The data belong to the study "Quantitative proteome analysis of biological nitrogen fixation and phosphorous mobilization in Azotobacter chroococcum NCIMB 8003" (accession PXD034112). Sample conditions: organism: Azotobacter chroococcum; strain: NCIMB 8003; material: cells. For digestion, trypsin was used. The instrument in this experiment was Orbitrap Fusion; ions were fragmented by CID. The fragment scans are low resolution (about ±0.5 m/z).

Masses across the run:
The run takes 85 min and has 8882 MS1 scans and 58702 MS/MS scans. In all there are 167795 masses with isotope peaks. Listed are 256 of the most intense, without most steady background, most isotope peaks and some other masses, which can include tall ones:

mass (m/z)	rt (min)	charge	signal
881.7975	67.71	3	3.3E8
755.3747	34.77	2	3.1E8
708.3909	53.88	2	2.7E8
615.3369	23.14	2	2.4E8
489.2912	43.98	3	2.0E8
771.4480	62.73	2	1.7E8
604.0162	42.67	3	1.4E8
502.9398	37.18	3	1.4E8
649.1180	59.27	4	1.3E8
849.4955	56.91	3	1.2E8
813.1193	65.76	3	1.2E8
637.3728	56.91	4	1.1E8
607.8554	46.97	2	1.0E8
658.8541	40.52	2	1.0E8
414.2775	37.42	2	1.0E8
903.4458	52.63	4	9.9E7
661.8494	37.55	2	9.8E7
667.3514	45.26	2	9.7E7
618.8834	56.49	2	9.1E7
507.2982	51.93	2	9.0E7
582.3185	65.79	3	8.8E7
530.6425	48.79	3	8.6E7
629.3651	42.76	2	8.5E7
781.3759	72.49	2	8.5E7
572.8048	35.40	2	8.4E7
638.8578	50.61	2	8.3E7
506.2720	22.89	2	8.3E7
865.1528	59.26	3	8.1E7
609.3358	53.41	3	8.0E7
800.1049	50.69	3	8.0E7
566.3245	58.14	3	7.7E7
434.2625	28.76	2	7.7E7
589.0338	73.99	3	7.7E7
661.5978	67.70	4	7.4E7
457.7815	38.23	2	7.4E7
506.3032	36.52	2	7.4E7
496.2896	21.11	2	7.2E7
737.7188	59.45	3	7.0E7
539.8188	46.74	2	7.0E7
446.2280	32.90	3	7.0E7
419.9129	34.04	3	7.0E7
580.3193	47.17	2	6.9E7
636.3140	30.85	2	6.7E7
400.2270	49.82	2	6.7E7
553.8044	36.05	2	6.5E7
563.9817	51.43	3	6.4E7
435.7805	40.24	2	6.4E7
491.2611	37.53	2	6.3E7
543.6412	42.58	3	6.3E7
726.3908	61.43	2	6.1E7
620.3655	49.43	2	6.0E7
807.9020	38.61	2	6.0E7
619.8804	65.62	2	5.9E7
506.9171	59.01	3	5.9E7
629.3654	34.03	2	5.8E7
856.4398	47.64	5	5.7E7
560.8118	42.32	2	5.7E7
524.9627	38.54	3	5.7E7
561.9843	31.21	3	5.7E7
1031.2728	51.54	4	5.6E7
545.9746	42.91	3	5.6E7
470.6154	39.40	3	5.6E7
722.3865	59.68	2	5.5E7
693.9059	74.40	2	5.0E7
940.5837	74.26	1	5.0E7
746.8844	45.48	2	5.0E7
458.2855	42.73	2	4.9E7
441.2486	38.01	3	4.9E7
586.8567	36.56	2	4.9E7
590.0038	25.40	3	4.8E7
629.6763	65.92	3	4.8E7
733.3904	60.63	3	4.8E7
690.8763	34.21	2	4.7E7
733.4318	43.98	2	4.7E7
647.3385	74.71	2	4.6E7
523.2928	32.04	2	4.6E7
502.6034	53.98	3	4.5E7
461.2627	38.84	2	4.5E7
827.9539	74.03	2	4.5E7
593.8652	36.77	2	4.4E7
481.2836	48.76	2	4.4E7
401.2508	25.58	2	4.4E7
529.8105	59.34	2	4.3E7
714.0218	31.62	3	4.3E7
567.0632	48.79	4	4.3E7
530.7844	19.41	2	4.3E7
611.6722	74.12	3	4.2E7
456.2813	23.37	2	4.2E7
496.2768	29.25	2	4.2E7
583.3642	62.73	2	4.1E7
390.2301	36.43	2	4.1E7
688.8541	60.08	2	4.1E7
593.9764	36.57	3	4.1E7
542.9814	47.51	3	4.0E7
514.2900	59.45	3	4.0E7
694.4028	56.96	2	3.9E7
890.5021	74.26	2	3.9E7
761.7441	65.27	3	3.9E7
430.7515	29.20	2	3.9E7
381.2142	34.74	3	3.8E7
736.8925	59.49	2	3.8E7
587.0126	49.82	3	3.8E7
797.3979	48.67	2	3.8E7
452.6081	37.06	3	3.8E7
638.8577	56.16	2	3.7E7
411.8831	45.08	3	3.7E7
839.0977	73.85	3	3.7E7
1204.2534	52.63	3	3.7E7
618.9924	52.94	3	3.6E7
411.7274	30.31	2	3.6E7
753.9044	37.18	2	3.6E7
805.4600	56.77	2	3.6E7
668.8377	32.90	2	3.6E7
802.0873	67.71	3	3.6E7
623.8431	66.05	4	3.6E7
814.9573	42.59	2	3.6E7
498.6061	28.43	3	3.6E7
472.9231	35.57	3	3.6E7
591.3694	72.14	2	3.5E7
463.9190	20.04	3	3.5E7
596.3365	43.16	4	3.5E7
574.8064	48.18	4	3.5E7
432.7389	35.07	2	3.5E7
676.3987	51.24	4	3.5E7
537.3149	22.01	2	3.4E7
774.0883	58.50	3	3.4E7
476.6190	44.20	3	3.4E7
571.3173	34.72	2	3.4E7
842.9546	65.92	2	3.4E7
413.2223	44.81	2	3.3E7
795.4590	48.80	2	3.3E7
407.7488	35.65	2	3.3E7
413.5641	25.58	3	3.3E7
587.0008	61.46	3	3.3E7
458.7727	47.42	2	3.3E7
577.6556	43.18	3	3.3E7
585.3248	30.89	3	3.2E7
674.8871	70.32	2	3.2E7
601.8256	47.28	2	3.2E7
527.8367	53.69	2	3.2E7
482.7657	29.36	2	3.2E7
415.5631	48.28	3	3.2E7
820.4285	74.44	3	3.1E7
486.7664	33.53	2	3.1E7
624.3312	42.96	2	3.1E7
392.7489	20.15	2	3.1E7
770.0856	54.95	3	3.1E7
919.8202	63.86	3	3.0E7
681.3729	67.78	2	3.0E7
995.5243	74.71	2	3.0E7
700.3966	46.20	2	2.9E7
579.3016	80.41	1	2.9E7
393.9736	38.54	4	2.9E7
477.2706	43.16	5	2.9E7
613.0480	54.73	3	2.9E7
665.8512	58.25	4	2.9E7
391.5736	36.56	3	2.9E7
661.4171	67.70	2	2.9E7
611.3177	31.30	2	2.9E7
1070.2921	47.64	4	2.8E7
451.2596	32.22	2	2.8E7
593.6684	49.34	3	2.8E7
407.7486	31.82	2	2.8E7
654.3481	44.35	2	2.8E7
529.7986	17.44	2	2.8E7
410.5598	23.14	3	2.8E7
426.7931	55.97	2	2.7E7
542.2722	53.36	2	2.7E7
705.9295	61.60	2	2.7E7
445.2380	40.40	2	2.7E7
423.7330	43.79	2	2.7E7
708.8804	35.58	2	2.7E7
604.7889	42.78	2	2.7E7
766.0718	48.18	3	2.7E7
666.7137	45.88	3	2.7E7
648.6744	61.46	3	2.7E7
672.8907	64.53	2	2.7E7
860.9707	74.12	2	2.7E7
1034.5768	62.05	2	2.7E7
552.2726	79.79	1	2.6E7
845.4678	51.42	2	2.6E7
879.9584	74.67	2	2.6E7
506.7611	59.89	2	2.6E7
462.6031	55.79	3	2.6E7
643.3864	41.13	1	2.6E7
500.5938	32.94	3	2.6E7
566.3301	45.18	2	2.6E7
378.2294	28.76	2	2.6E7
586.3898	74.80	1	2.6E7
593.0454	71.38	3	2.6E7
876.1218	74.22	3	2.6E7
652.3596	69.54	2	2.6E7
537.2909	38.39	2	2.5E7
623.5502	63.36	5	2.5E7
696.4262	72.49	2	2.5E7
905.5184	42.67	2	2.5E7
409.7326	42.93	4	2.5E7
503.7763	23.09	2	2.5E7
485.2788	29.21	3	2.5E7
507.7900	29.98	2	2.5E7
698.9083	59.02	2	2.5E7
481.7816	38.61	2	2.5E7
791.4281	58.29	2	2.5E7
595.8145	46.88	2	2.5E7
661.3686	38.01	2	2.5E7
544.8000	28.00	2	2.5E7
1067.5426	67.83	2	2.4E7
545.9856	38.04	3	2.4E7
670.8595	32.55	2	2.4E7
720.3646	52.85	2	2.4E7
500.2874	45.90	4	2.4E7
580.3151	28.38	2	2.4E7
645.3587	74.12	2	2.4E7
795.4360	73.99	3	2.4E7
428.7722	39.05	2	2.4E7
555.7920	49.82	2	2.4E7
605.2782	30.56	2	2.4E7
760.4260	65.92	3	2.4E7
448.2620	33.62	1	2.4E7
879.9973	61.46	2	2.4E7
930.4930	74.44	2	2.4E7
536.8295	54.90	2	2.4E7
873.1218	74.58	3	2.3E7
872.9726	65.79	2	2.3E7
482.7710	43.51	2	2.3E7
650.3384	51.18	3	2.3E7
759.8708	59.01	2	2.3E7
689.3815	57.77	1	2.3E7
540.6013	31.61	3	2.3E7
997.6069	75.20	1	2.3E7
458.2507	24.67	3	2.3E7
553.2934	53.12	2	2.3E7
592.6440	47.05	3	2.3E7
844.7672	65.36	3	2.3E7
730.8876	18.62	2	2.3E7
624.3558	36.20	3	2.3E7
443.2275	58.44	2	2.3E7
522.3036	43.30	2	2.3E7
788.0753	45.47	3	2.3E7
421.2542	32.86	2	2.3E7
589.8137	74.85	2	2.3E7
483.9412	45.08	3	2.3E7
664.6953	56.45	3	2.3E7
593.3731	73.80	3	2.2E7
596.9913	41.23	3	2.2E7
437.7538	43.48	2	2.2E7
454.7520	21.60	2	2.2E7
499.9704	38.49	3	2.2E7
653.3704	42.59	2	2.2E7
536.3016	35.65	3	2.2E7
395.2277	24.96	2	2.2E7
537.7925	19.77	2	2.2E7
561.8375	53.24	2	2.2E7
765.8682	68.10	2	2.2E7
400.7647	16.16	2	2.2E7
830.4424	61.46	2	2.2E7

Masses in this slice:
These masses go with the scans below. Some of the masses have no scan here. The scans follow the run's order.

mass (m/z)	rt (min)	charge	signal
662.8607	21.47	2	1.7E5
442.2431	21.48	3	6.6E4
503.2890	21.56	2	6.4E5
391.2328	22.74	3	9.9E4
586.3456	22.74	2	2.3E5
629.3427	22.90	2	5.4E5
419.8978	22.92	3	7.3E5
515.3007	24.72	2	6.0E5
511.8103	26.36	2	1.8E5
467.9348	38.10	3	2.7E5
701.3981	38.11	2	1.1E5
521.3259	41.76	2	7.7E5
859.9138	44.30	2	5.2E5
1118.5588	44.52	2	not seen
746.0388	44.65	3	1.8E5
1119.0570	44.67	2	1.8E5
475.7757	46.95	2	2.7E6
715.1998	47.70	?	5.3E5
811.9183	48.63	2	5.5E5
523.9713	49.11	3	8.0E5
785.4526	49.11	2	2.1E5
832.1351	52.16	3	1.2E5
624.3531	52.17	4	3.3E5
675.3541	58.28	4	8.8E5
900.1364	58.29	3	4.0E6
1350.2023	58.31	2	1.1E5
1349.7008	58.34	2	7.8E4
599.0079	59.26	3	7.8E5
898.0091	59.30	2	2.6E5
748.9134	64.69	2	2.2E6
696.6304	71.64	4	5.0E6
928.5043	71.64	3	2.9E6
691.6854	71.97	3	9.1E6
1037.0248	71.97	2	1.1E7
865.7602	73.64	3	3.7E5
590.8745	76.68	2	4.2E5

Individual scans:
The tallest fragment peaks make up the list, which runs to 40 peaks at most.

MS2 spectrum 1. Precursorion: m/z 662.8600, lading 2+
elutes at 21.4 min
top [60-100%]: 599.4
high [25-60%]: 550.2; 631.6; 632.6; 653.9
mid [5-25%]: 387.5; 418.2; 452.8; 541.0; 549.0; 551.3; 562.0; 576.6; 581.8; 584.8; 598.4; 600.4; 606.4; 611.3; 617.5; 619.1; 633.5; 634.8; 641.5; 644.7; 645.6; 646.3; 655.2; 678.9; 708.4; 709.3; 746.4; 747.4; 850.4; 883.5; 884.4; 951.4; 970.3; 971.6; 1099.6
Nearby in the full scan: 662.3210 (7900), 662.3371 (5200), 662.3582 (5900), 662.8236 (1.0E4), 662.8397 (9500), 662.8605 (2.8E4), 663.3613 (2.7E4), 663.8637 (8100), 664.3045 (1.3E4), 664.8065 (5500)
Proposed peptide: LIQSHEAQAATR
Probability correct: 99%
Peak identities:
418.2 → y4
550.2 → y10++
606.4 → y11++
617.5 → y6
653.9 → precursor-H2O++
708.4 → b6
709.3 → b6 isotope
746.4 → y7
747.4 → y7 isotope
883.5 → y8
884.4 → y8 isotope
970.3 → y9

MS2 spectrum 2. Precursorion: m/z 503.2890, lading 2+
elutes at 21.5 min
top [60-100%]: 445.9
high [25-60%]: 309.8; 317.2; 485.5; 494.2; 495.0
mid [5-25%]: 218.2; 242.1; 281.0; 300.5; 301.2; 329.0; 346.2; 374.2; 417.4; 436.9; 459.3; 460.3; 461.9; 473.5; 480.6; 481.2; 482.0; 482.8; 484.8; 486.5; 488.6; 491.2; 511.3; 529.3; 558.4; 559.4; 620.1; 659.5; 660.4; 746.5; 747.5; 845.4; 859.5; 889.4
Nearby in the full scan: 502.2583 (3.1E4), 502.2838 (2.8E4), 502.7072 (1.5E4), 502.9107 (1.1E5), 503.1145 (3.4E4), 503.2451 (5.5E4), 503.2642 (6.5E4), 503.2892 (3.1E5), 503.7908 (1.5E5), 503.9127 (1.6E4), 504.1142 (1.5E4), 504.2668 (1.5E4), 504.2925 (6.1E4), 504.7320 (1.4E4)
Proposed peptide: DGSSTVLKAK
Probability correct: 99%
Peak identities:
218.2 → y2
242.1 → b3-H2O
329.0 → b4-H2O
346.2 → y3
417.4 → y8++
436.9 → y9-H2O++
445.9 → y9++
459.3 → y4
460.3 → y4 isotope
494.2 → precursor-H2O++
529.3 → b6-H2O
558.4 → y5
559.4 → y5 isotope
659.5 → y6
746.5 → y7
747.5 → y7 isotope
859.5 → b9

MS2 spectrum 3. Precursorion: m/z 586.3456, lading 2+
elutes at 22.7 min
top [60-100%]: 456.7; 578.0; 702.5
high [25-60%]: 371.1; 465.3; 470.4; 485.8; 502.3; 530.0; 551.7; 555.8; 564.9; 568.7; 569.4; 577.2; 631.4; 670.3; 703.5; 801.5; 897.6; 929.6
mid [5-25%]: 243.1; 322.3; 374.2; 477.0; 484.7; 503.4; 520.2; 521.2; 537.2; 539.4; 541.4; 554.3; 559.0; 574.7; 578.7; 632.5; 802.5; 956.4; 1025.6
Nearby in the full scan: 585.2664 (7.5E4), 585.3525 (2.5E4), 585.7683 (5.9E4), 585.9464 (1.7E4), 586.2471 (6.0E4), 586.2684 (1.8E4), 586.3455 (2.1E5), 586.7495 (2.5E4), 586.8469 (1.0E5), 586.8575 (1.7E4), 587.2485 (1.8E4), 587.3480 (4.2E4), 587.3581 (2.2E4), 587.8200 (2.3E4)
Proposed peptide: IEQVAEKVQK
Probability correct: 99%
Peak identities:
243.1 → b2
371.1 → b3
374.2 → y3
465.3 → y8++
470.4 → b4
502.3 → y4
503.4 → y4 isotope
530.0 → y9++
541.4 → b5
577.2 → precursor-H2O++
631.4 → y5
632.5 → y5 isotope
670.3 → b6
702.5 → y6
703.5 → y6 isotope
801.5 → y7
802.5 → y7 isotope
897.6 → b8
929.6 → y8
1025.6 → b9

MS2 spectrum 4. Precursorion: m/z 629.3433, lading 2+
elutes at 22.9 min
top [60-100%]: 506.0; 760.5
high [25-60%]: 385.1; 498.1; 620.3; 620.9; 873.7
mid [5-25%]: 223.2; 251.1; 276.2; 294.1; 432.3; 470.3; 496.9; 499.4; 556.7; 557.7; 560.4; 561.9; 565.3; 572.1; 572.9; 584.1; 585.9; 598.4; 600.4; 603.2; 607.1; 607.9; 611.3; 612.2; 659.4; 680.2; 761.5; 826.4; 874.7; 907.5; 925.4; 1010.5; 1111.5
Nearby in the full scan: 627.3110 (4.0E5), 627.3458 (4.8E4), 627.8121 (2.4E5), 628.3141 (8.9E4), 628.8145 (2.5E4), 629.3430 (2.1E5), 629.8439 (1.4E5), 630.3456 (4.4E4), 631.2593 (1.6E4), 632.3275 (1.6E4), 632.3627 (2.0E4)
Proposed peptide: SC(+57.02)HITVKVADK
Probability correct: 99%
Peak identities:
385.1 → b3
432.3 → y4
470.3 → a4
498.1 → b4
506.0 → y9++
560.4 → y5
585.9 → y10++
620.3 → precursor-H2O++
659.4 → y6
680.2 → b6-H2O
760.5 → y7
761.5 → y7 isotope
826.4 → b7
873.7 → y8
874.7 → y8 isotope
907.5 → b8-H2O
925.4 → b8
1010.5 → y9
1111.5 → b10

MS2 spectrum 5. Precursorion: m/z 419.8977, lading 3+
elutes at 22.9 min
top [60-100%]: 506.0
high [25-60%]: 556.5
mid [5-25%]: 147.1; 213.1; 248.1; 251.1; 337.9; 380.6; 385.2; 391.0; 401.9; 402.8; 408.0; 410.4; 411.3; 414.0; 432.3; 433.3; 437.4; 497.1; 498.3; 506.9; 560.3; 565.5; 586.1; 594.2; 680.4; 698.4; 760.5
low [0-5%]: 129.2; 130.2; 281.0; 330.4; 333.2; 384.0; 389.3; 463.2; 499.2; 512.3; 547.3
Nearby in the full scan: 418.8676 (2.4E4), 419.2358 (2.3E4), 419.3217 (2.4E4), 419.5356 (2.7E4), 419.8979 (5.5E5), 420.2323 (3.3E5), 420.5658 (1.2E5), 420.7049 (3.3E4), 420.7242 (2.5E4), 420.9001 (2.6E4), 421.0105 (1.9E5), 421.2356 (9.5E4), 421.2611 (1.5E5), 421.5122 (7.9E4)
Same neutral mass as scan 4, in a different charge state and at about the same time. Recurring here: scan 4's b3, y4, y5, y7, y9++ and y10++.
Proposed peptide: SC(+57.02)HITVKVADK
Probability correct: 99%
Peak identities:
129.2 → y1-H2O
147.1 → y1
248.1 → b2
330.4 → y6++
333.2 → y3
385.2 → b3
391.0 → y10+++
432.3 → y4
433.3 → y4 isotope
437.4 → y8++
463.2 → b8++
506.0 → y9++
556.5 → b10++
560.3 → y5
586.1 → y10++
698.4 → b6
760.5 → y7

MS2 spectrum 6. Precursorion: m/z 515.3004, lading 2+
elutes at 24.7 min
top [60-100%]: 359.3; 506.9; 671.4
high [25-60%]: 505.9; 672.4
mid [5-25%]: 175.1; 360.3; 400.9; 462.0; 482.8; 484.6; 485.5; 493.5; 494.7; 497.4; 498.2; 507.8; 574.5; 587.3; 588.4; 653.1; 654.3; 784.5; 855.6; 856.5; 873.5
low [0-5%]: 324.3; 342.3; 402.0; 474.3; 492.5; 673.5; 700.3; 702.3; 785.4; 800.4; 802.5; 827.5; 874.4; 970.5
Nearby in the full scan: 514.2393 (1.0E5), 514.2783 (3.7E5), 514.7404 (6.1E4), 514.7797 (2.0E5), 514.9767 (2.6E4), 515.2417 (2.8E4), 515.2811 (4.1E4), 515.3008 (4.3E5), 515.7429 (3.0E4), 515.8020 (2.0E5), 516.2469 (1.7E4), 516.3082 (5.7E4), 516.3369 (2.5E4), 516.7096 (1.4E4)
Proposed peptide: RAQVTDLAR
Probability correct: 99%
Peak identities:
175.1 → y1
342.3 → y3-NH3
359.3 → y3
360.3 → y3 isotope
474.3 → y4
505.9 → precursor-H2O++
654.3 → b6-NH3
671.4 → b6
672.4 → b6 isotope
784.5 → b7
802.5 → y7
827.5 → a8
855.6 → b8
873.5 → y8
874.4 → y8 isotope

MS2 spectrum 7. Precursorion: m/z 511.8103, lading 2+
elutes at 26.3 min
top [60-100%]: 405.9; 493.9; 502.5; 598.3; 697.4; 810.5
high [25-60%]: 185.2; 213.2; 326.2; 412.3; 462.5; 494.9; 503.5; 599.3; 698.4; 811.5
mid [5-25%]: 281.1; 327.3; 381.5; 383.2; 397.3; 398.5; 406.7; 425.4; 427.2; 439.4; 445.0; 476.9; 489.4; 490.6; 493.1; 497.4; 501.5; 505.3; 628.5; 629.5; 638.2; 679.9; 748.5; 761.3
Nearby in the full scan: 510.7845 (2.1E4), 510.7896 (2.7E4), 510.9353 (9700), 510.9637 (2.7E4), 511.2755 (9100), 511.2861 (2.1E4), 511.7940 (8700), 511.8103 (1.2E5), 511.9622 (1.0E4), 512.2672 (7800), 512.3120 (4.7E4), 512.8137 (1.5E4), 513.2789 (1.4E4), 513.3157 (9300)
Proposed peptide: VLIVADHQK
Probability correct: 99%
Peak identities:
185.2 → a2
213.2 → b2
326.2 → b3
405.9 → y7++
412.3 → y3
425.4 → b4
462.5 → y8++
598.3 → y5
599.3 → y5 isotope
697.4 → y6
698.4 → y6 isotope
748.5 → b7
810.5 → y7
811.5 → y7 isotope

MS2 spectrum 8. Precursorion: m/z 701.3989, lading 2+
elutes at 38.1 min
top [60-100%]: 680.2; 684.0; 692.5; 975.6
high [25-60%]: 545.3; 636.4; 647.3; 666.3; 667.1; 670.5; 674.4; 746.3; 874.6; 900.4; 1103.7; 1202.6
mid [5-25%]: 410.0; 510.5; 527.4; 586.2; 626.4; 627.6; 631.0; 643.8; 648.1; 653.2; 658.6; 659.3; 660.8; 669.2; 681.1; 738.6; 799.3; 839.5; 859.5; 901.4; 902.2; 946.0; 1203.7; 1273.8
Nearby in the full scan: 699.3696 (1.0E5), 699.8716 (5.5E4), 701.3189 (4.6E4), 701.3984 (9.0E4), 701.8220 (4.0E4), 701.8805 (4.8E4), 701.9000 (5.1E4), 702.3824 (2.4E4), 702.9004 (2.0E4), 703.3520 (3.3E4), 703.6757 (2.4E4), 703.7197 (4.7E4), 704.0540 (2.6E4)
Proposed peptide: KAVQTSLEGLAER
Probability correct: 99%
Peak identities:
527.4 → y5-H2O
545.3 → y5
674.4 → y6
692.5 → precursor-H2O++
839.5 → b8-H2O
874.6 → y8
975.6 → y9
1103.7 → y10
1202.6 → y11
1203.7 → y11 isotope
1273.8 → y12

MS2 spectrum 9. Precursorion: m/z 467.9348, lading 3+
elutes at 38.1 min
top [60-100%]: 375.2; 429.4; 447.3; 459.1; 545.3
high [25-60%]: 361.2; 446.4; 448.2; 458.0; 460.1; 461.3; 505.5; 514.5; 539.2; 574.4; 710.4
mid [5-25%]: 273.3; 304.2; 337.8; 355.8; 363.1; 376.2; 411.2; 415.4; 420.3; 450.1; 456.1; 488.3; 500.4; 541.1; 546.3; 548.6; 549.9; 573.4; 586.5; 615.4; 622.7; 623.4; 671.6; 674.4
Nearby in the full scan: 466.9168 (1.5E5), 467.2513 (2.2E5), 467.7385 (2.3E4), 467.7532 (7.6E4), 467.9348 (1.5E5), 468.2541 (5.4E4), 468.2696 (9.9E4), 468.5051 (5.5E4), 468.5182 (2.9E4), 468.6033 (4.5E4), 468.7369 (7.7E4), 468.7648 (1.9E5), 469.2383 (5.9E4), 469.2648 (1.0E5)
Proposed peptide: KAVQTSLEGLAER
Probability correct: 99%
Peak identities:
273.3 → y5++
304.2 → y2
337.8 → y6++
375.2 → y3
376.2 → y3 isotope
429.4 → b8++
458.0 → b9++
488.3 → y4
514.5 → b10++
545.3 → y5
546.3 → y5 isotope
549.9 → b11++
615.4 → b6
674.4 → y6

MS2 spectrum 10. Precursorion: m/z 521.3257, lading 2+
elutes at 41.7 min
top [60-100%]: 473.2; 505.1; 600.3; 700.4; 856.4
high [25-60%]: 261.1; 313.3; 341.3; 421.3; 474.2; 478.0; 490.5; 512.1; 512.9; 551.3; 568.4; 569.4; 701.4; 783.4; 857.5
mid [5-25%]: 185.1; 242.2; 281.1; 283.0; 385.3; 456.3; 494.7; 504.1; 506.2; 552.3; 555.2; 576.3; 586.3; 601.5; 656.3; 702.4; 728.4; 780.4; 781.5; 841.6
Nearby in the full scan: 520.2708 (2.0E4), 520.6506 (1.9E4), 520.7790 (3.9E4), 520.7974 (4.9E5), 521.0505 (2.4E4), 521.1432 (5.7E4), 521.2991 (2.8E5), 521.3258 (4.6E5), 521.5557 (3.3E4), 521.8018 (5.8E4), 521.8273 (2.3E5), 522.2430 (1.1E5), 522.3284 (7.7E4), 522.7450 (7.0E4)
Proposed peptide: EALAALVLNK
Probability correct: 99%
Peak identities:
261.1 → y2
385.3 → b4
421.3 → y8++
456.3 → b5
473.2 → y4
512.1 → precursor-H2O++
551.3 → b6-H2O
586.3 → y5
728.4 → y7
841.6 → y8

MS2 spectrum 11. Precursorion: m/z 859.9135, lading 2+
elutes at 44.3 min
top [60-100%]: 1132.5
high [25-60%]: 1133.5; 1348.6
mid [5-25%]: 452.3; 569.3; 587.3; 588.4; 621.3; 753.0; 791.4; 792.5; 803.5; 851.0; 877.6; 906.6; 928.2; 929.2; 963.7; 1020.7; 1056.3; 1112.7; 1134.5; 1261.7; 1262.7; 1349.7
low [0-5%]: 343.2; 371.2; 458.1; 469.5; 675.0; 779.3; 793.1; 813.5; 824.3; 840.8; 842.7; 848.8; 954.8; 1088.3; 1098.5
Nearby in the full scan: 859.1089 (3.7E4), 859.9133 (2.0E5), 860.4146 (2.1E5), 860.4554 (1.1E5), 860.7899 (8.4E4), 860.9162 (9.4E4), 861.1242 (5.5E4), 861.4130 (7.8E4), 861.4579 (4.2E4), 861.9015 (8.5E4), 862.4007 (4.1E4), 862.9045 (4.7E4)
Proposed peptide: LTGVSEPEDGLSEEEK
Probability correct: 99%
Peak identities:
343.2 → a4
371.2 → b4
569.3 → b6-H2O
587.3 → b6
588.4 → b6 isotope
621.3 → y5
675.0 → y12++
753.0 → y14++
791.4 → y7
792.5 → y7 isotope
803.5 → y15++
813.5 → b8
851.0 → precursor-H2O++
906.6 → y8
1098.5 → b11
1132.5 → y10
1133.5 → y10 isotope
1261.7 → y11
1262.7 → y11 isotope
1348.6 → y12
1349.7 → y12 isotope

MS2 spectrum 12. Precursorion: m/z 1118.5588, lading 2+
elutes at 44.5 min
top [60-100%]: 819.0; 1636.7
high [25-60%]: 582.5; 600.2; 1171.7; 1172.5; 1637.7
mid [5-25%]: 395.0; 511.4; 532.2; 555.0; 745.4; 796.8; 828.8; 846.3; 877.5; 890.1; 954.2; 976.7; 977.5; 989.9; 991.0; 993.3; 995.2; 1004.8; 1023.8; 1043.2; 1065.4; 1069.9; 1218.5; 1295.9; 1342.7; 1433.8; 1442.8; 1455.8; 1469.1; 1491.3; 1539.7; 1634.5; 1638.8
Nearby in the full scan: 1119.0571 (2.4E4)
Proposed peptide: VAAGETAPPAEAPVETPADDTAR
Probability correct: 90%
Peak identities:
600.2 → b7
745.4 → y7
819.0 → y16++
846.3 → y8
1065.4 → b12
1171.7 → y11
1172.5 → y11 isotope
1442.8 → y14
1539.7 → y15
1636.7 → y16
1637.7 → y16 isotope

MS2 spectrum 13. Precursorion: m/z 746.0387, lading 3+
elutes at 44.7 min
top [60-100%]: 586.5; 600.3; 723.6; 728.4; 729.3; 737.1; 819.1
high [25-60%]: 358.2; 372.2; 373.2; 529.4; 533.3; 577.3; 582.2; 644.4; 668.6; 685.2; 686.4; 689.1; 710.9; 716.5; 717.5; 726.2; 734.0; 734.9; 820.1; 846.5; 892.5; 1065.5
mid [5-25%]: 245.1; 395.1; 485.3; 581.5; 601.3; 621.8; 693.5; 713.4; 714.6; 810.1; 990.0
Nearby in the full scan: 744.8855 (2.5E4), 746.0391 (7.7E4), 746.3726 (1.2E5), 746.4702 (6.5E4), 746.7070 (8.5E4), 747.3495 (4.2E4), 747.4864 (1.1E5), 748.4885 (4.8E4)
Same neutral mass as scan 12, in a different charge state and at about the same time. Recurring here: scan 12's b7, b12, y8 and y16++.
Proposed peptide: VAAGETAPPAEAPVETPADDTAR
Probability correct: 90%
Peak identities:
529.4 → b6
533.3 → b12++
577.3 → y5
582.2 → b13++ or b7-H2O
586.5 → y11++
600.3 → b7
601.3 → b7 isotope
621.8 → y12++
810.1 → y16-H2O++
819.1 → y16++
846.5 → y8
1065.5 → b12

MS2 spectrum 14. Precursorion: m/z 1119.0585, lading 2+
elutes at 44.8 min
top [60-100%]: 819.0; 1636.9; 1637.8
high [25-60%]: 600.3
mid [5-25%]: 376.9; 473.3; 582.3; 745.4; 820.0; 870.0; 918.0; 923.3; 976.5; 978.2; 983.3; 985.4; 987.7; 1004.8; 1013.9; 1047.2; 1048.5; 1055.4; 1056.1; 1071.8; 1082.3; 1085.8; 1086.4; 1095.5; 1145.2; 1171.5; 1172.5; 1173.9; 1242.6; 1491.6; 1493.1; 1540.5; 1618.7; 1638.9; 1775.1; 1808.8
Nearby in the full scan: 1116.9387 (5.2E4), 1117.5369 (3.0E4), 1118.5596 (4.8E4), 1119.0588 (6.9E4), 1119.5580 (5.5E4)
Proposed peptide: VAAGETAPPAEAPVETPADDTAR isolated at M+1
Probability correct: 90%
Peak identities:
582.3 → b7-H2O
600.3 → b7
745.4 → y7
819.0 → y16++
976.5 → b11-H2O
1171.5 → y11
1172.5 → y11 isotope
1242.6 → y12
1491.6 → b16
1636.9 → y16
1637.8 → y16 isotope
1808.8 → y18

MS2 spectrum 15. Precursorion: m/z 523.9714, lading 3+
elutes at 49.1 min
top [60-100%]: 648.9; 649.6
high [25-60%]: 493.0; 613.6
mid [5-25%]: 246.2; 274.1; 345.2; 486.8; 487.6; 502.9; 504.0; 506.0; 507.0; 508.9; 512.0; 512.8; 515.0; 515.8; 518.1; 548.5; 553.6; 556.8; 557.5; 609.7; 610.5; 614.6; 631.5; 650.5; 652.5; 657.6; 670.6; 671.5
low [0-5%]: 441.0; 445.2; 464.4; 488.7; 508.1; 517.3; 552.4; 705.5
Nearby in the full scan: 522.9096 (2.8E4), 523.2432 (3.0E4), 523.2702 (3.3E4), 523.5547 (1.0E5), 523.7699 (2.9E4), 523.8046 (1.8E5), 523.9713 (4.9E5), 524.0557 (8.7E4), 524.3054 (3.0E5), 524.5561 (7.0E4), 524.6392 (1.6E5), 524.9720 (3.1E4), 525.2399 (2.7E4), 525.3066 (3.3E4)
Proposed peptide: C(+57.02)LAIQGPAKLETLR
Probability correct: 99%
Peak identities:
246.2 → a2
274.1 → b2
345.2 → b3
464.4 → y8++
493.0 → y9++
556.8 → y10++
613.6 → y11++
631.5 → y5
648.9 → y12++
705.5 → y13++

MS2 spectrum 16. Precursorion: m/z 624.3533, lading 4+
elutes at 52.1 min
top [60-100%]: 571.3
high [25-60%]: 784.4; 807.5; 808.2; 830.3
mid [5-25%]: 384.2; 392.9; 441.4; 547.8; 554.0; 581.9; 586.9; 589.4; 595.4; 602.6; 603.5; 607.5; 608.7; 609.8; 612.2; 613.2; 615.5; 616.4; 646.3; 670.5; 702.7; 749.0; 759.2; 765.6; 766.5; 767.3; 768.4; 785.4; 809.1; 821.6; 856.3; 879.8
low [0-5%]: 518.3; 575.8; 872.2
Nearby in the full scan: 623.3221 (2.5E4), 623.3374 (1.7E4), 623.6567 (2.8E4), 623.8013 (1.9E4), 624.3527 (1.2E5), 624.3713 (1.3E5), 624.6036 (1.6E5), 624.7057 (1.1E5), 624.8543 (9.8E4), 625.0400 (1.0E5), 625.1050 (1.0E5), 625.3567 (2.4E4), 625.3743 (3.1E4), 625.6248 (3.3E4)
Proposed peptide: YAHLGGANPPLIVIHGNQVEAVPK
Probability correct: 90%
Peak identities:
392.9 → b8++
441.4 → b9++
571.3 → y16+++
670.5 → b7
702.7 → y13++ or y21-H2O+++
759.2 → y14++
767.3 → b8-NH3
768.4 → b8-NH3 isotope
784.4 → b8
785.4 → b8 isotope
807.5 → y15++
856.3 → y16++

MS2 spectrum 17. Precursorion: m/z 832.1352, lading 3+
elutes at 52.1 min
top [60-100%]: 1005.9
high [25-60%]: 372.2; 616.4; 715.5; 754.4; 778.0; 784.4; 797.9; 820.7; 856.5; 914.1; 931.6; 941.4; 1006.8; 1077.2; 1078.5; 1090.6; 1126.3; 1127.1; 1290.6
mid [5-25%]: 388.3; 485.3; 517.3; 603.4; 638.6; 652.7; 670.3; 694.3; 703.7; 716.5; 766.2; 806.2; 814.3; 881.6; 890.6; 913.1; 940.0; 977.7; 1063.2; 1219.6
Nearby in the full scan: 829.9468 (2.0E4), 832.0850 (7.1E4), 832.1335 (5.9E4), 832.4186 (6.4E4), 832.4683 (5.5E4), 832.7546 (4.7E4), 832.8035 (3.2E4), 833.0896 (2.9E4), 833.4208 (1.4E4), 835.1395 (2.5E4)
Same neutral mass as scan 16, at another charge and at about the same time. Recurring here: scan 16's b7, b8 and y16++.
Proposed peptide: YAHLGGANPPLIVIHGNQVEAVPK
Probability correct: 90%
Peak identities:
372.2 → b3
485.3 → b4
652.7 → b13++
670.3 → b7
754.4 → y22+++
766.2 → b8-H2O
784.4 → b8
806.2 → b16++
856.5 → y16++
913.1 → y17++
940.0 → y18-NH3++ or y18-H2O++
941.4 → y9
1005.9 → y20++
1078.5 → y10
1126.3 → b22++
1290.6 → y12

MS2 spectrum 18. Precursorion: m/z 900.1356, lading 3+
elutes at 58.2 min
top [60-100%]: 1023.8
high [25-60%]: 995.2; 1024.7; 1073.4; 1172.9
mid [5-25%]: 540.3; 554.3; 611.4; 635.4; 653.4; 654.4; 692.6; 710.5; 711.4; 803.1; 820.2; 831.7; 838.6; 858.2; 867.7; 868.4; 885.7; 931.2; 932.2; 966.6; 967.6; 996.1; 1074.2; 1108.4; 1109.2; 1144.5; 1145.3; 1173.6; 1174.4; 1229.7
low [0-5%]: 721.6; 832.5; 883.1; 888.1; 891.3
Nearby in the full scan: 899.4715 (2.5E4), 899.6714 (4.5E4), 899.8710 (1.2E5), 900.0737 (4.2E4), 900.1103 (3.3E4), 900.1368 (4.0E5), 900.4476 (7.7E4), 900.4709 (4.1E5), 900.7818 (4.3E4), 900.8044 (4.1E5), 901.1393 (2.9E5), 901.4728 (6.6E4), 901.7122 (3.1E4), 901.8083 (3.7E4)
Proposed peptide: GALIGAAVGGAAGAGYGYYADKQEAQLR
Probability correct: 90%
Peak identities:
554.3 → b7
611.4 → y10++
635.4 → b8-H2O
653.4 → b8
654.4 → b8 isotope
710.5 → b9
711.4 → b9 isotope
721.6 → y12++
803.1 → y13++
831.7 → y14++
838.6 → b11
931.2 → y17++
966.6 → b13 or y18++
995.2 → y19++
1023.8 → y20++
1073.4 → y21++
1144.5 → y23++
1172.9 → y24++

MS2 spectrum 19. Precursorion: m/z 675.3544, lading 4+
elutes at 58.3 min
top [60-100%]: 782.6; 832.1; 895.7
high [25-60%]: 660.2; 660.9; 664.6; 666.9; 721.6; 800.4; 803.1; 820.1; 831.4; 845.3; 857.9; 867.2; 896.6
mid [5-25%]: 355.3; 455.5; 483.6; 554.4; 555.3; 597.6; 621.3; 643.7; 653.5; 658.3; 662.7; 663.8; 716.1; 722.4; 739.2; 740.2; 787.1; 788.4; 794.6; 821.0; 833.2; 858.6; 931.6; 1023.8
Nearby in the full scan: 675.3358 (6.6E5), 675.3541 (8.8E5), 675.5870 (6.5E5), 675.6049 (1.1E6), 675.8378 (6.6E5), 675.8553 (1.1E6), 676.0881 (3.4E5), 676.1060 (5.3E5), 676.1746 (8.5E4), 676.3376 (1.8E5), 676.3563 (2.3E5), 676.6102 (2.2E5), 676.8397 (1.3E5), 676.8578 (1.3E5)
Same neutral mass as scan 18, at another charge and at about the same time. The peaks in common include scan 18's b7, b8, y12++, y13++, y14++ and y20++.
Proposed peptide: GALIGAAVGGAAGAGYGYYADKQEAQLR
Probability correct: 90%
Peak identities:
355.3 → b4
554.4 → b7
597.6 → y16+++
621.3 → y17+++
653.5 → b8
716.1 → y21+++
721.6 → y12++
803.1 → y13++
831.4 → y14++
857.9 → y26+++ or y15-H2O++
867.2 → y15++
895.7 → y16++
1023.8 → y20++

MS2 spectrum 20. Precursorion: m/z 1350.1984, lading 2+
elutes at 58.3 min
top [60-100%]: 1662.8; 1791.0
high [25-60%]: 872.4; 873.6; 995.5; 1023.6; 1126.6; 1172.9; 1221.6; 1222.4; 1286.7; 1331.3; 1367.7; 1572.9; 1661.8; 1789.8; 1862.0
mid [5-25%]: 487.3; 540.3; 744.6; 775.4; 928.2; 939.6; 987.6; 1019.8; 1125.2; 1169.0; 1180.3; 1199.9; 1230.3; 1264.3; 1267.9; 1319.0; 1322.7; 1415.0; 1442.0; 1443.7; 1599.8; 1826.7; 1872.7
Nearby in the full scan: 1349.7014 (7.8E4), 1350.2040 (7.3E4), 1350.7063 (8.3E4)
Proposed peptide: GALIGAAVGGAAGAGYGYYADKQEAQLR isolated at M+1
Probability correct: 85%
Peak identities:
487.3 → y4
744.6 → y6
872.4 → y7
987.6 → y8
1023.6 → y20++
1172.9 → y24++
1221.6 → y10
1222.4 → y10 isotope
1367.7 → y11-NH3
1661.8 → y14
1789.8 → y16
1826.7 → b21

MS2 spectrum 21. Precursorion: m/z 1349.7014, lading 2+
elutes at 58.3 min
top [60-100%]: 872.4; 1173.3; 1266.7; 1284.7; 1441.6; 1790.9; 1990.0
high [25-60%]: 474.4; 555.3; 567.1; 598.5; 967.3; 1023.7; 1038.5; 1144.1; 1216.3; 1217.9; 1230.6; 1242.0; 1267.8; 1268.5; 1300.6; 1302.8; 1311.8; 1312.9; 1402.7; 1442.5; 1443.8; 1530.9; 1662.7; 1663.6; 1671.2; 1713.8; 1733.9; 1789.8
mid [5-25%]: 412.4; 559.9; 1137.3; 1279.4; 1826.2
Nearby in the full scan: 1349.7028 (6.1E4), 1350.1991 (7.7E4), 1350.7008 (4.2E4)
Proposed peptide: GALIGAAVGGAAGAGYGYYADKQEAQLR
Probability correct: 60%
Peak identities:
412.4 → b5
598.5 → y5-H2O
872.4 → y7
1023.7 → y20++
1144.1 → y23++
1441.6 → y12
1442.5 → y12 isotope
1789.8 → y16

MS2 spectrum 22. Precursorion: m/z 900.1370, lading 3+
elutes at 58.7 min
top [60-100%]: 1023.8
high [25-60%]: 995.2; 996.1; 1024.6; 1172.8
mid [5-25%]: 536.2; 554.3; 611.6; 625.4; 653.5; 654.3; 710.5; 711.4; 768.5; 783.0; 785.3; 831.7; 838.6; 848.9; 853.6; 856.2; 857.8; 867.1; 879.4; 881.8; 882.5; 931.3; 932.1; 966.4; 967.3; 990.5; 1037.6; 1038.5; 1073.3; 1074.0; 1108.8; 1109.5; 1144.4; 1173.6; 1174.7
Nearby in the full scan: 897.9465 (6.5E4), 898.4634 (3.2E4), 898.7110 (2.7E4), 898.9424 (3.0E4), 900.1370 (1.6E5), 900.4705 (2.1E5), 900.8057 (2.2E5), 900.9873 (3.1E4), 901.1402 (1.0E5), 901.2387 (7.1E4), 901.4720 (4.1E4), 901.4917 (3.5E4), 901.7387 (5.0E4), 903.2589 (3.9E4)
Same neutral mass as scan 19, in a different charge state and at about the same time. The peaks in common include scan 19's b7, b8, y14++, y15++ and y20++.
Proposed peptide: GALIGAAVGGAAGAGYGYYADKQEAQLR
Probability correct: 90%
Peak identities:
554.3 → b7
611.6 → y10++
625.4 → a8
653.5 → b8
654.3 → b8 isotope
710.5 → b9
711.4 → b9 isotope
831.7 → y14++
838.6 → b11
857.8 → y26+++
867.1 → y15++
931.3 → y17++
966.4 → y18++ or b13
995.2 → y19++
1023.8 → y20++
1037.6 → b14
1038.5 → b14 isotope
1073.3 → y21++
1108.8 → y22++
1144.4 → y23++
1172.8 → y24++

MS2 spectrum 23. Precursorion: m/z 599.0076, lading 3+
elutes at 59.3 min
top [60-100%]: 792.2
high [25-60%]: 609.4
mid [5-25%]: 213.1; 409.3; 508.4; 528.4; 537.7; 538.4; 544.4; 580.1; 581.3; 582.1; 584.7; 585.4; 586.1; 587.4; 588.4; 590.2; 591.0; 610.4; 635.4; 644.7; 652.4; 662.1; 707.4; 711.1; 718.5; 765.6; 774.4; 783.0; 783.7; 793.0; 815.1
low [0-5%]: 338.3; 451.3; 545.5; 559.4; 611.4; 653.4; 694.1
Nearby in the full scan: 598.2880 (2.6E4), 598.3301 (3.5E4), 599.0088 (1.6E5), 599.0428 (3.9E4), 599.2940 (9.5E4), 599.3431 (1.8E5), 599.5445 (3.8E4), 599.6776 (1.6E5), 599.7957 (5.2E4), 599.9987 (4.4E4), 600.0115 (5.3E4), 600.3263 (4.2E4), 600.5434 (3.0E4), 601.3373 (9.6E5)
Proposed peptide: LVFLTRGENGVTVFSR
Probability correct: 99%
Peak identities:
213.1 → b2
409.3 → y3
508.4 → y4
528.4 → y14+++
544.4 → b10++
609.4 → y5
610.4 → y5 isotope
635.4 → b12-H2O++
644.7 → b12++
662.1 → y12++
694.1 → b13++
718.5 → y13++
765.6 → y7
783.0 → y14-H2O++
792.2 → y14++

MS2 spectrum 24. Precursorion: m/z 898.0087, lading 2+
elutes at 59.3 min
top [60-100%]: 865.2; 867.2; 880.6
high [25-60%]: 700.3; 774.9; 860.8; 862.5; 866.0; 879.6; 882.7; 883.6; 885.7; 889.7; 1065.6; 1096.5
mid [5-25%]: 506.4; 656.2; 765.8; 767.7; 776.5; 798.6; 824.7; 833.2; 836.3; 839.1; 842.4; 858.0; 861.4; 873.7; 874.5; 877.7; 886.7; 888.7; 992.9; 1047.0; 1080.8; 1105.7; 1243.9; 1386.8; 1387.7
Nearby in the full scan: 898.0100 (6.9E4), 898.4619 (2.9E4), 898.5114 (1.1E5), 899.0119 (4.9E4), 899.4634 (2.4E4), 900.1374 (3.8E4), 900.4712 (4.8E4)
Proposed peptide: LVFLTRGENGVTVFSR
Probability correct: 90%
Peak identities:
767.7 → b14++
879.6 → y8
1065.6 → y10
1386.8 → b13
1387.7 → b13 isotope

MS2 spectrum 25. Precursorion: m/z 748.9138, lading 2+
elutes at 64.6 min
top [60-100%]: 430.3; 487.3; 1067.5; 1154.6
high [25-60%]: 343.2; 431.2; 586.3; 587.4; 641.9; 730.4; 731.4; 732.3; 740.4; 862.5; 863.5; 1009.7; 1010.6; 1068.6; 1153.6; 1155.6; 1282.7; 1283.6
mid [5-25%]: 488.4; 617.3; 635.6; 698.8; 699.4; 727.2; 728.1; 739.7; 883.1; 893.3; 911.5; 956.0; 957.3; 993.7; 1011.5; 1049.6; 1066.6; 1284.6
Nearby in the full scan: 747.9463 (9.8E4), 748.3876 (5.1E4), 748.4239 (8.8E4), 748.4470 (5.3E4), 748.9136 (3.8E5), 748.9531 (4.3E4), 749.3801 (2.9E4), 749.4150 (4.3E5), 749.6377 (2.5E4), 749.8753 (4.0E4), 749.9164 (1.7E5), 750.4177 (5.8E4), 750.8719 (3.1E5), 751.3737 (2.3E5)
Proposed peptide: TLESGFLYVGSPVK
Probability correct: 99%
Peak identities:
343.2 → y3
430.3 → y4
487.3 → y5
488.4 → y5 isotope
586.3 → y6
617.3 → b6-H2O
641.9 → y12++
730.4 → b7-H2O
739.7 → precursor-H2O++
862.5 → y8
911.5 → b8
1009.7 → y9
1010.6 → b9
1011.5 → b9 isotope
1049.6 → b10-H2O or y10-NH3
1066.6 → y10
1067.5 → b10
1068.6 → b10 isotope
1153.6 → y11
1154.6 → b11
1155.6 → b11 isotope
1282.7 → y12
1283.6 → y12 isotope

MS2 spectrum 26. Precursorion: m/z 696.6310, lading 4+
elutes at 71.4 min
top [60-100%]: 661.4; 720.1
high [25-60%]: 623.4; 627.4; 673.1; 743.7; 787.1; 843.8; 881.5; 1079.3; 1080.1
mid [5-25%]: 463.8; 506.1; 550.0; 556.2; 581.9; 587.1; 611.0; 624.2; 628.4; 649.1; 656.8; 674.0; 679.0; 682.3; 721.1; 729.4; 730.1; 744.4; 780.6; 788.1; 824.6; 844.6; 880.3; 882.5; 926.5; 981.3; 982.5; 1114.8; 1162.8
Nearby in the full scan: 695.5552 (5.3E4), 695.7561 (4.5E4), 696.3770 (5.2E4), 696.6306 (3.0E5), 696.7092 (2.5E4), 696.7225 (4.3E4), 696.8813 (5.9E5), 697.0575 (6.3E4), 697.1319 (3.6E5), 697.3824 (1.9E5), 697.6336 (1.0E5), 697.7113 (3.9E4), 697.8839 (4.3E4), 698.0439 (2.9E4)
Proposed peptide: AALGDQAPVDSWDLVFKPENIEKLK
Probability correct: 99%
Peak identities:
550.0 → y9++
556.2 → b6
587.1 → y14+++
623.4 → y10++
627.4 → b7
628.4 → b7 isotope
673.1 → y11++
720.1 → y18+++ or b14++
729.4 → y12++
743.7 → y19+++
744.4 → y6
787.1 → y13++
824.6 → y21+++
843.8 → b16++ or y22+++
880.3 → y14++
881.5 → y23+++
981.3 → y16++
1079.3 → y18++
1114.8 → y19++

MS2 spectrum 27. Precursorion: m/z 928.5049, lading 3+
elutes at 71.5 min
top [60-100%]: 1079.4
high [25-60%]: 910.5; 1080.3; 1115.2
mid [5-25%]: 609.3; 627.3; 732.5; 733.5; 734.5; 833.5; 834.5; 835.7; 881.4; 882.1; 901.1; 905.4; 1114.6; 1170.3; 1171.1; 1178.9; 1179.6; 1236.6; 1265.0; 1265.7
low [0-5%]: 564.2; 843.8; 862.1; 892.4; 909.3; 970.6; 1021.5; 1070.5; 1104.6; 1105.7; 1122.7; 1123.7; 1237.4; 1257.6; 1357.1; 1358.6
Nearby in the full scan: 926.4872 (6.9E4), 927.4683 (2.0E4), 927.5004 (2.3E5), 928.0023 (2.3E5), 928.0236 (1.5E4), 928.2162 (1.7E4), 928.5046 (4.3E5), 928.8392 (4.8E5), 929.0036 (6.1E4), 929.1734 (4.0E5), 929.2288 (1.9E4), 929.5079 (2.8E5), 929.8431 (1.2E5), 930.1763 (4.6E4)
Same neutral mass as scan 26, in a different charge state and at about the same time. Shared peaks include scan 26's b7, y18++, y19++ and y23+++.
Proposed peptide: AALGDQAPVDSWDLVFKPENIEKLK
Probability correct: 90%
Peak identities:
609.3 → b7-H2O
627.3 → b7
881.4 → y23+++
910.5 → a10
970.6 → y8
1079.4 → y18++
1114.6 → y19++
1178.9 → y20++
1236.6 → y21++
1265.0 → y22++

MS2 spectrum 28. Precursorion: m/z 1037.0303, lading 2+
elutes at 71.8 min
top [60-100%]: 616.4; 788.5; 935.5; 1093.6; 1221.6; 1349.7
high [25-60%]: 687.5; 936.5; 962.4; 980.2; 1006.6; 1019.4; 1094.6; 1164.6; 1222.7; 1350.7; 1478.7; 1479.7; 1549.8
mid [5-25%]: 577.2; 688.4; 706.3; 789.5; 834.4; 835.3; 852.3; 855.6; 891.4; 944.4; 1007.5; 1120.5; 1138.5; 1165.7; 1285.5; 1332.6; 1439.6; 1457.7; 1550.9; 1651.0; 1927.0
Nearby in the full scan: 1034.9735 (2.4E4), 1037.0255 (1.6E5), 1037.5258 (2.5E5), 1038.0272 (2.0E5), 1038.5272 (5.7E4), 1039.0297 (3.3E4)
Proposed peptide: TSFSTAEQGASAFTAGLEGLK
Probability correct: 90%
Peak identities:
577.2 → b6-H2O
616.4 → y6
687.5 → y7
688.4 → y7 isotope
706.3 → b7-H2O
788.5 → y8
789.5 → y8 isotope
834.4 → b8-H2O
852.3 → b8
891.4 → b9-H2O
935.5 → y9
936.5 → y9 isotope
962.4 → b10-H2O
1006.6 → y10
1007.5 → y10 isotope
1093.6 → y11
1094.6 → y11 isotope
1120.5 → b12-H2O
1138.5 → b12
1164.6 → y12
1165.7 → y12 isotope
1221.6 → y13
1222.7 → y13 isotope
1285.5 → b13
1332.6 → y14-NH3
1349.7 → y14
1350.7 → y14 isotope
1439.6 → b15-H2O
1457.7 → b15
1478.7 → y15
1479.7 → y15 isotope
1549.8 → y16
1550.9 → y16 isotope
1651.0 → y17
1927.0 → b20

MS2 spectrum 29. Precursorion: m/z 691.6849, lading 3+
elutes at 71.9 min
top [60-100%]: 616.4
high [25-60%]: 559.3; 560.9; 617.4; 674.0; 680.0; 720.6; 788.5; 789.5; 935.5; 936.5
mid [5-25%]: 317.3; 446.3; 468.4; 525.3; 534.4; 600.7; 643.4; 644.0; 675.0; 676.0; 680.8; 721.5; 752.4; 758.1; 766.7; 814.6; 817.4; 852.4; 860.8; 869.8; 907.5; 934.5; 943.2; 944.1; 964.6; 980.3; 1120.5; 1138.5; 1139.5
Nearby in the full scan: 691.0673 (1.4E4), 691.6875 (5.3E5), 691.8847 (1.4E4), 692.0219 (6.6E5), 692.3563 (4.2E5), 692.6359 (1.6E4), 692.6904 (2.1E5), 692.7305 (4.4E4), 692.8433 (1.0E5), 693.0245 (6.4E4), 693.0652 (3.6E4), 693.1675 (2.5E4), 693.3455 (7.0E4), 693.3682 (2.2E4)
Same neutral mass as scan 28, at another charge and at about the same time. Shared peaks include scan 28's b8, b12, y6, y8 and y9.
Proposed peptide: TSFSTAEQGASAFTAGLEGLK
Probability correct: 99%
Peak identities:
317.3 → y3
446.3 → y4
468.4 → y9++
525.3 → b11-H2O++
534.4 → b11++
559.3 → y5
560.9 → b12-H2O++
616.4 → y6
617.4 → y6 isotope
643.4 → b13++
720.6 → b15-H2O++
758.1 → b16++
788.5 → y8
789.5 → y8 isotope
814.6 → b17++
852.4 → b8
869.8 → y18++ or b18-H2O++
907.5 → b19++
935.5 → y9
936.5 → y9 isotope
943.2 → y19++
980.3 → b10
1120.5 → b12-H2O
1138.5 → b12
1139.5 → b12 isotope

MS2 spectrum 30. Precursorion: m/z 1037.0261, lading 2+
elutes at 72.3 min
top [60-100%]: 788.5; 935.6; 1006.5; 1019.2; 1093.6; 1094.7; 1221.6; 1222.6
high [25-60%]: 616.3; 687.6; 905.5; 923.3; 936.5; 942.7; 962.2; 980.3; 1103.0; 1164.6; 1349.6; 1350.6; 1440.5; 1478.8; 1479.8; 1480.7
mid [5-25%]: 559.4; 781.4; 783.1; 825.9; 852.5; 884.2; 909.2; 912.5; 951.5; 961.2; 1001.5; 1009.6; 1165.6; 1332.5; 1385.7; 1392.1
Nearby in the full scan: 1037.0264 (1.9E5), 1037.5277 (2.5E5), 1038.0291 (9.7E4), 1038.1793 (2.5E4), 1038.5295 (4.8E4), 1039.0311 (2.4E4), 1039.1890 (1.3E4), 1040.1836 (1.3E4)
Same neutral mass as scan 29, in a different charge state and at about the same time. Recurring here: scan 29's b8, b10, y5, y6, y8 and y9.
Proposed peptide: TSFSTAEQGASAFTAGLEGLK
Probability correct: 99%
Peak identities:
559.4 → y5
616.3 → y6
687.6 → y7
788.5 → y8
825.9 → y17++
852.5 → b8
909.2 → b9
935.6 → y9
936.5 → y9 isotope
980.3 → b10
1006.5 → y10
1093.6 → y11
1094.7 → y11 isotope
1164.6 → y12
1165.6 → y12 isotope
1221.6 → y13
1222.6 → y13 isotope
1349.6 → y14
1350.6 → y14 isotope
1478.8 → y15

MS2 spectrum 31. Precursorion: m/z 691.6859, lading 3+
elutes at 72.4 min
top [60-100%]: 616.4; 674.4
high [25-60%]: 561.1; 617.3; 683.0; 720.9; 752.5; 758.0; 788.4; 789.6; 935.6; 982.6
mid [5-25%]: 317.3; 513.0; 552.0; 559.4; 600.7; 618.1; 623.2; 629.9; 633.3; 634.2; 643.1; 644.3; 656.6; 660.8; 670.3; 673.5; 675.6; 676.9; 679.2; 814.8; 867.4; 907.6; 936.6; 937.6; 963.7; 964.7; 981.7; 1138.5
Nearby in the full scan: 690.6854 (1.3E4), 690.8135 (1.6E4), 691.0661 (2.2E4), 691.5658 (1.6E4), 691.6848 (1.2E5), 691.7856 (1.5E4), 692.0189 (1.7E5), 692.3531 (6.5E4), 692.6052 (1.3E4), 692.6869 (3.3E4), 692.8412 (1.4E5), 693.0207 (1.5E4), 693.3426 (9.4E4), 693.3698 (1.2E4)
The same neutral mass as scan 30, at another charge and at about the same time. The peaks in common include scan 30's y5, y6, y8 and y9.
Proposed peptide: TSFSTAEQGASAFTAGLEGLK
Probability correct: 90%
Peak identities:
317.3 → y3
559.4 → y5
616.4 → y6
617.3 → y6 isotope
670.3 → y7-NH3
758.0 → b16++
788.4 → y8
814.8 → b17++
907.6 → b19++
935.6 → y9
936.6 → y9 isotope
1138.5 → b12

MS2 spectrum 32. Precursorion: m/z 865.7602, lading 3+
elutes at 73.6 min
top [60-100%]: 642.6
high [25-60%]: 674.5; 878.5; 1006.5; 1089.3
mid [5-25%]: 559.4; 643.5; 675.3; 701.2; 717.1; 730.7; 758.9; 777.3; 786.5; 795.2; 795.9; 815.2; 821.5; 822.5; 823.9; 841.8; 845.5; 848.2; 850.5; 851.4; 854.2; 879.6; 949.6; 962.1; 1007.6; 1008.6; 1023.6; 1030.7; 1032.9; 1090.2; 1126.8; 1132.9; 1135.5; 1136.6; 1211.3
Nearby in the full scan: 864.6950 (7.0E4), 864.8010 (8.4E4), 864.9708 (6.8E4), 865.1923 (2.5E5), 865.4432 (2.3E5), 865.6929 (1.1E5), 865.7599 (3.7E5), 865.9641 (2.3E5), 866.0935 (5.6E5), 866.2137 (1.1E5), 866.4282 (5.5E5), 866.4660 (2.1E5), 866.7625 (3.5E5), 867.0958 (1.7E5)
Proposed peptide: TTEWDAGRLDSDLEGAGFDTLAVR
Probability correct: 90%
Peak identities:
559.4 → y5
674.5 → y6
675.3 → y6 isotope
717.1 → y14-H2O++
730.7 → b13++
786.5 → b14-H2O++
795.2 → b14++
821.5 → y7
822.5 → y7 isotope
823.9 → b15++
850.5 → b16-H2O++
878.5 → y8
879.6 → y8 isotope
949.6 → y9
1006.5 → y10
1007.6 → y10 isotope
1030.7 → y20-H2O++ or b9
1135.5 → y11
1136.6 → y11 isotope
1211.3 → b23++

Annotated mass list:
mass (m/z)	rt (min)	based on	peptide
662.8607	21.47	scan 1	LIQSHEAQAATR
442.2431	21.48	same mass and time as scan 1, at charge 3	LIQSHEAQAATR
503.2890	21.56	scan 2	DGSSTVLKAK
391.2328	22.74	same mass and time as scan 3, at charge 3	IEQVAEKVQK
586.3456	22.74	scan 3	IEQVAEKVQK
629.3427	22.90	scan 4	SC(+57.02)HITVKVADK
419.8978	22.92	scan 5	SC(+57.02)HITVKVADK
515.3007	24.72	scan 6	RAQVTDLAR
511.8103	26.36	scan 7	VLIVADHQK
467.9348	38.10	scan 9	KAVQTSLEGLAER
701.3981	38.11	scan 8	KAVQTSLEGLAER
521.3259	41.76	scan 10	EALAALVLNK
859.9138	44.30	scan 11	LTGVSEPEDGLSEEEK
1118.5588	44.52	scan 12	VAAGETAPPAEAPVETPADDTAR
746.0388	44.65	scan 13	VAAGETAPPAEAPVETPADDTAR
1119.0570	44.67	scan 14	VAAGETAPPAEAPVETPADDTAR isolated at M+1
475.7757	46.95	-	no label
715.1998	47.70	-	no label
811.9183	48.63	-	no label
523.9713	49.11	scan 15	C(+57.02)LAIQGPAKLETLR
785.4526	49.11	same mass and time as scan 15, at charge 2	C(+57.02)LAIQGPAKLETLR
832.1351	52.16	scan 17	YAHLGGANPPLIVIHGNQVEAVPK
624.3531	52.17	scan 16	YAHLGGANPPLIVIHGNQVEAVPK
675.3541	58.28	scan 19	GALIGAAVGGAAGAGYGYYADKQEAQLR
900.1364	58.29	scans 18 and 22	GALIGAAVGGAAGAGYGYYADKQEAQLR
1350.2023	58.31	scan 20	GALIGAAVGGAAGAGYGYYADKQEAQLR isolated at M+1
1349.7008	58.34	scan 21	GALIGAAVGGAAGAGYGYYADKQEAQLR (uncertain)
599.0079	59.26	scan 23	LVFLTRGENGVTVFSR
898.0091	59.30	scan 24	LVFLTRGENGVTVFSR
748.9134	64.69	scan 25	TLESGFLYVGSPVK
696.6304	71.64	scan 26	AALGDQAPVDSWDLVFKPENIEKLK
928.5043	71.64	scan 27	AALGDQAPVDSWDLVFKPENIEKLK
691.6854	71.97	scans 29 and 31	TSFSTAEQGASAFTAGLEGLK
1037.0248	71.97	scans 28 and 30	TSFSTAEQGASAFTAGLEGLK
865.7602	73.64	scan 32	TTEWDAGRLDSDLEGAGFDTLAVR
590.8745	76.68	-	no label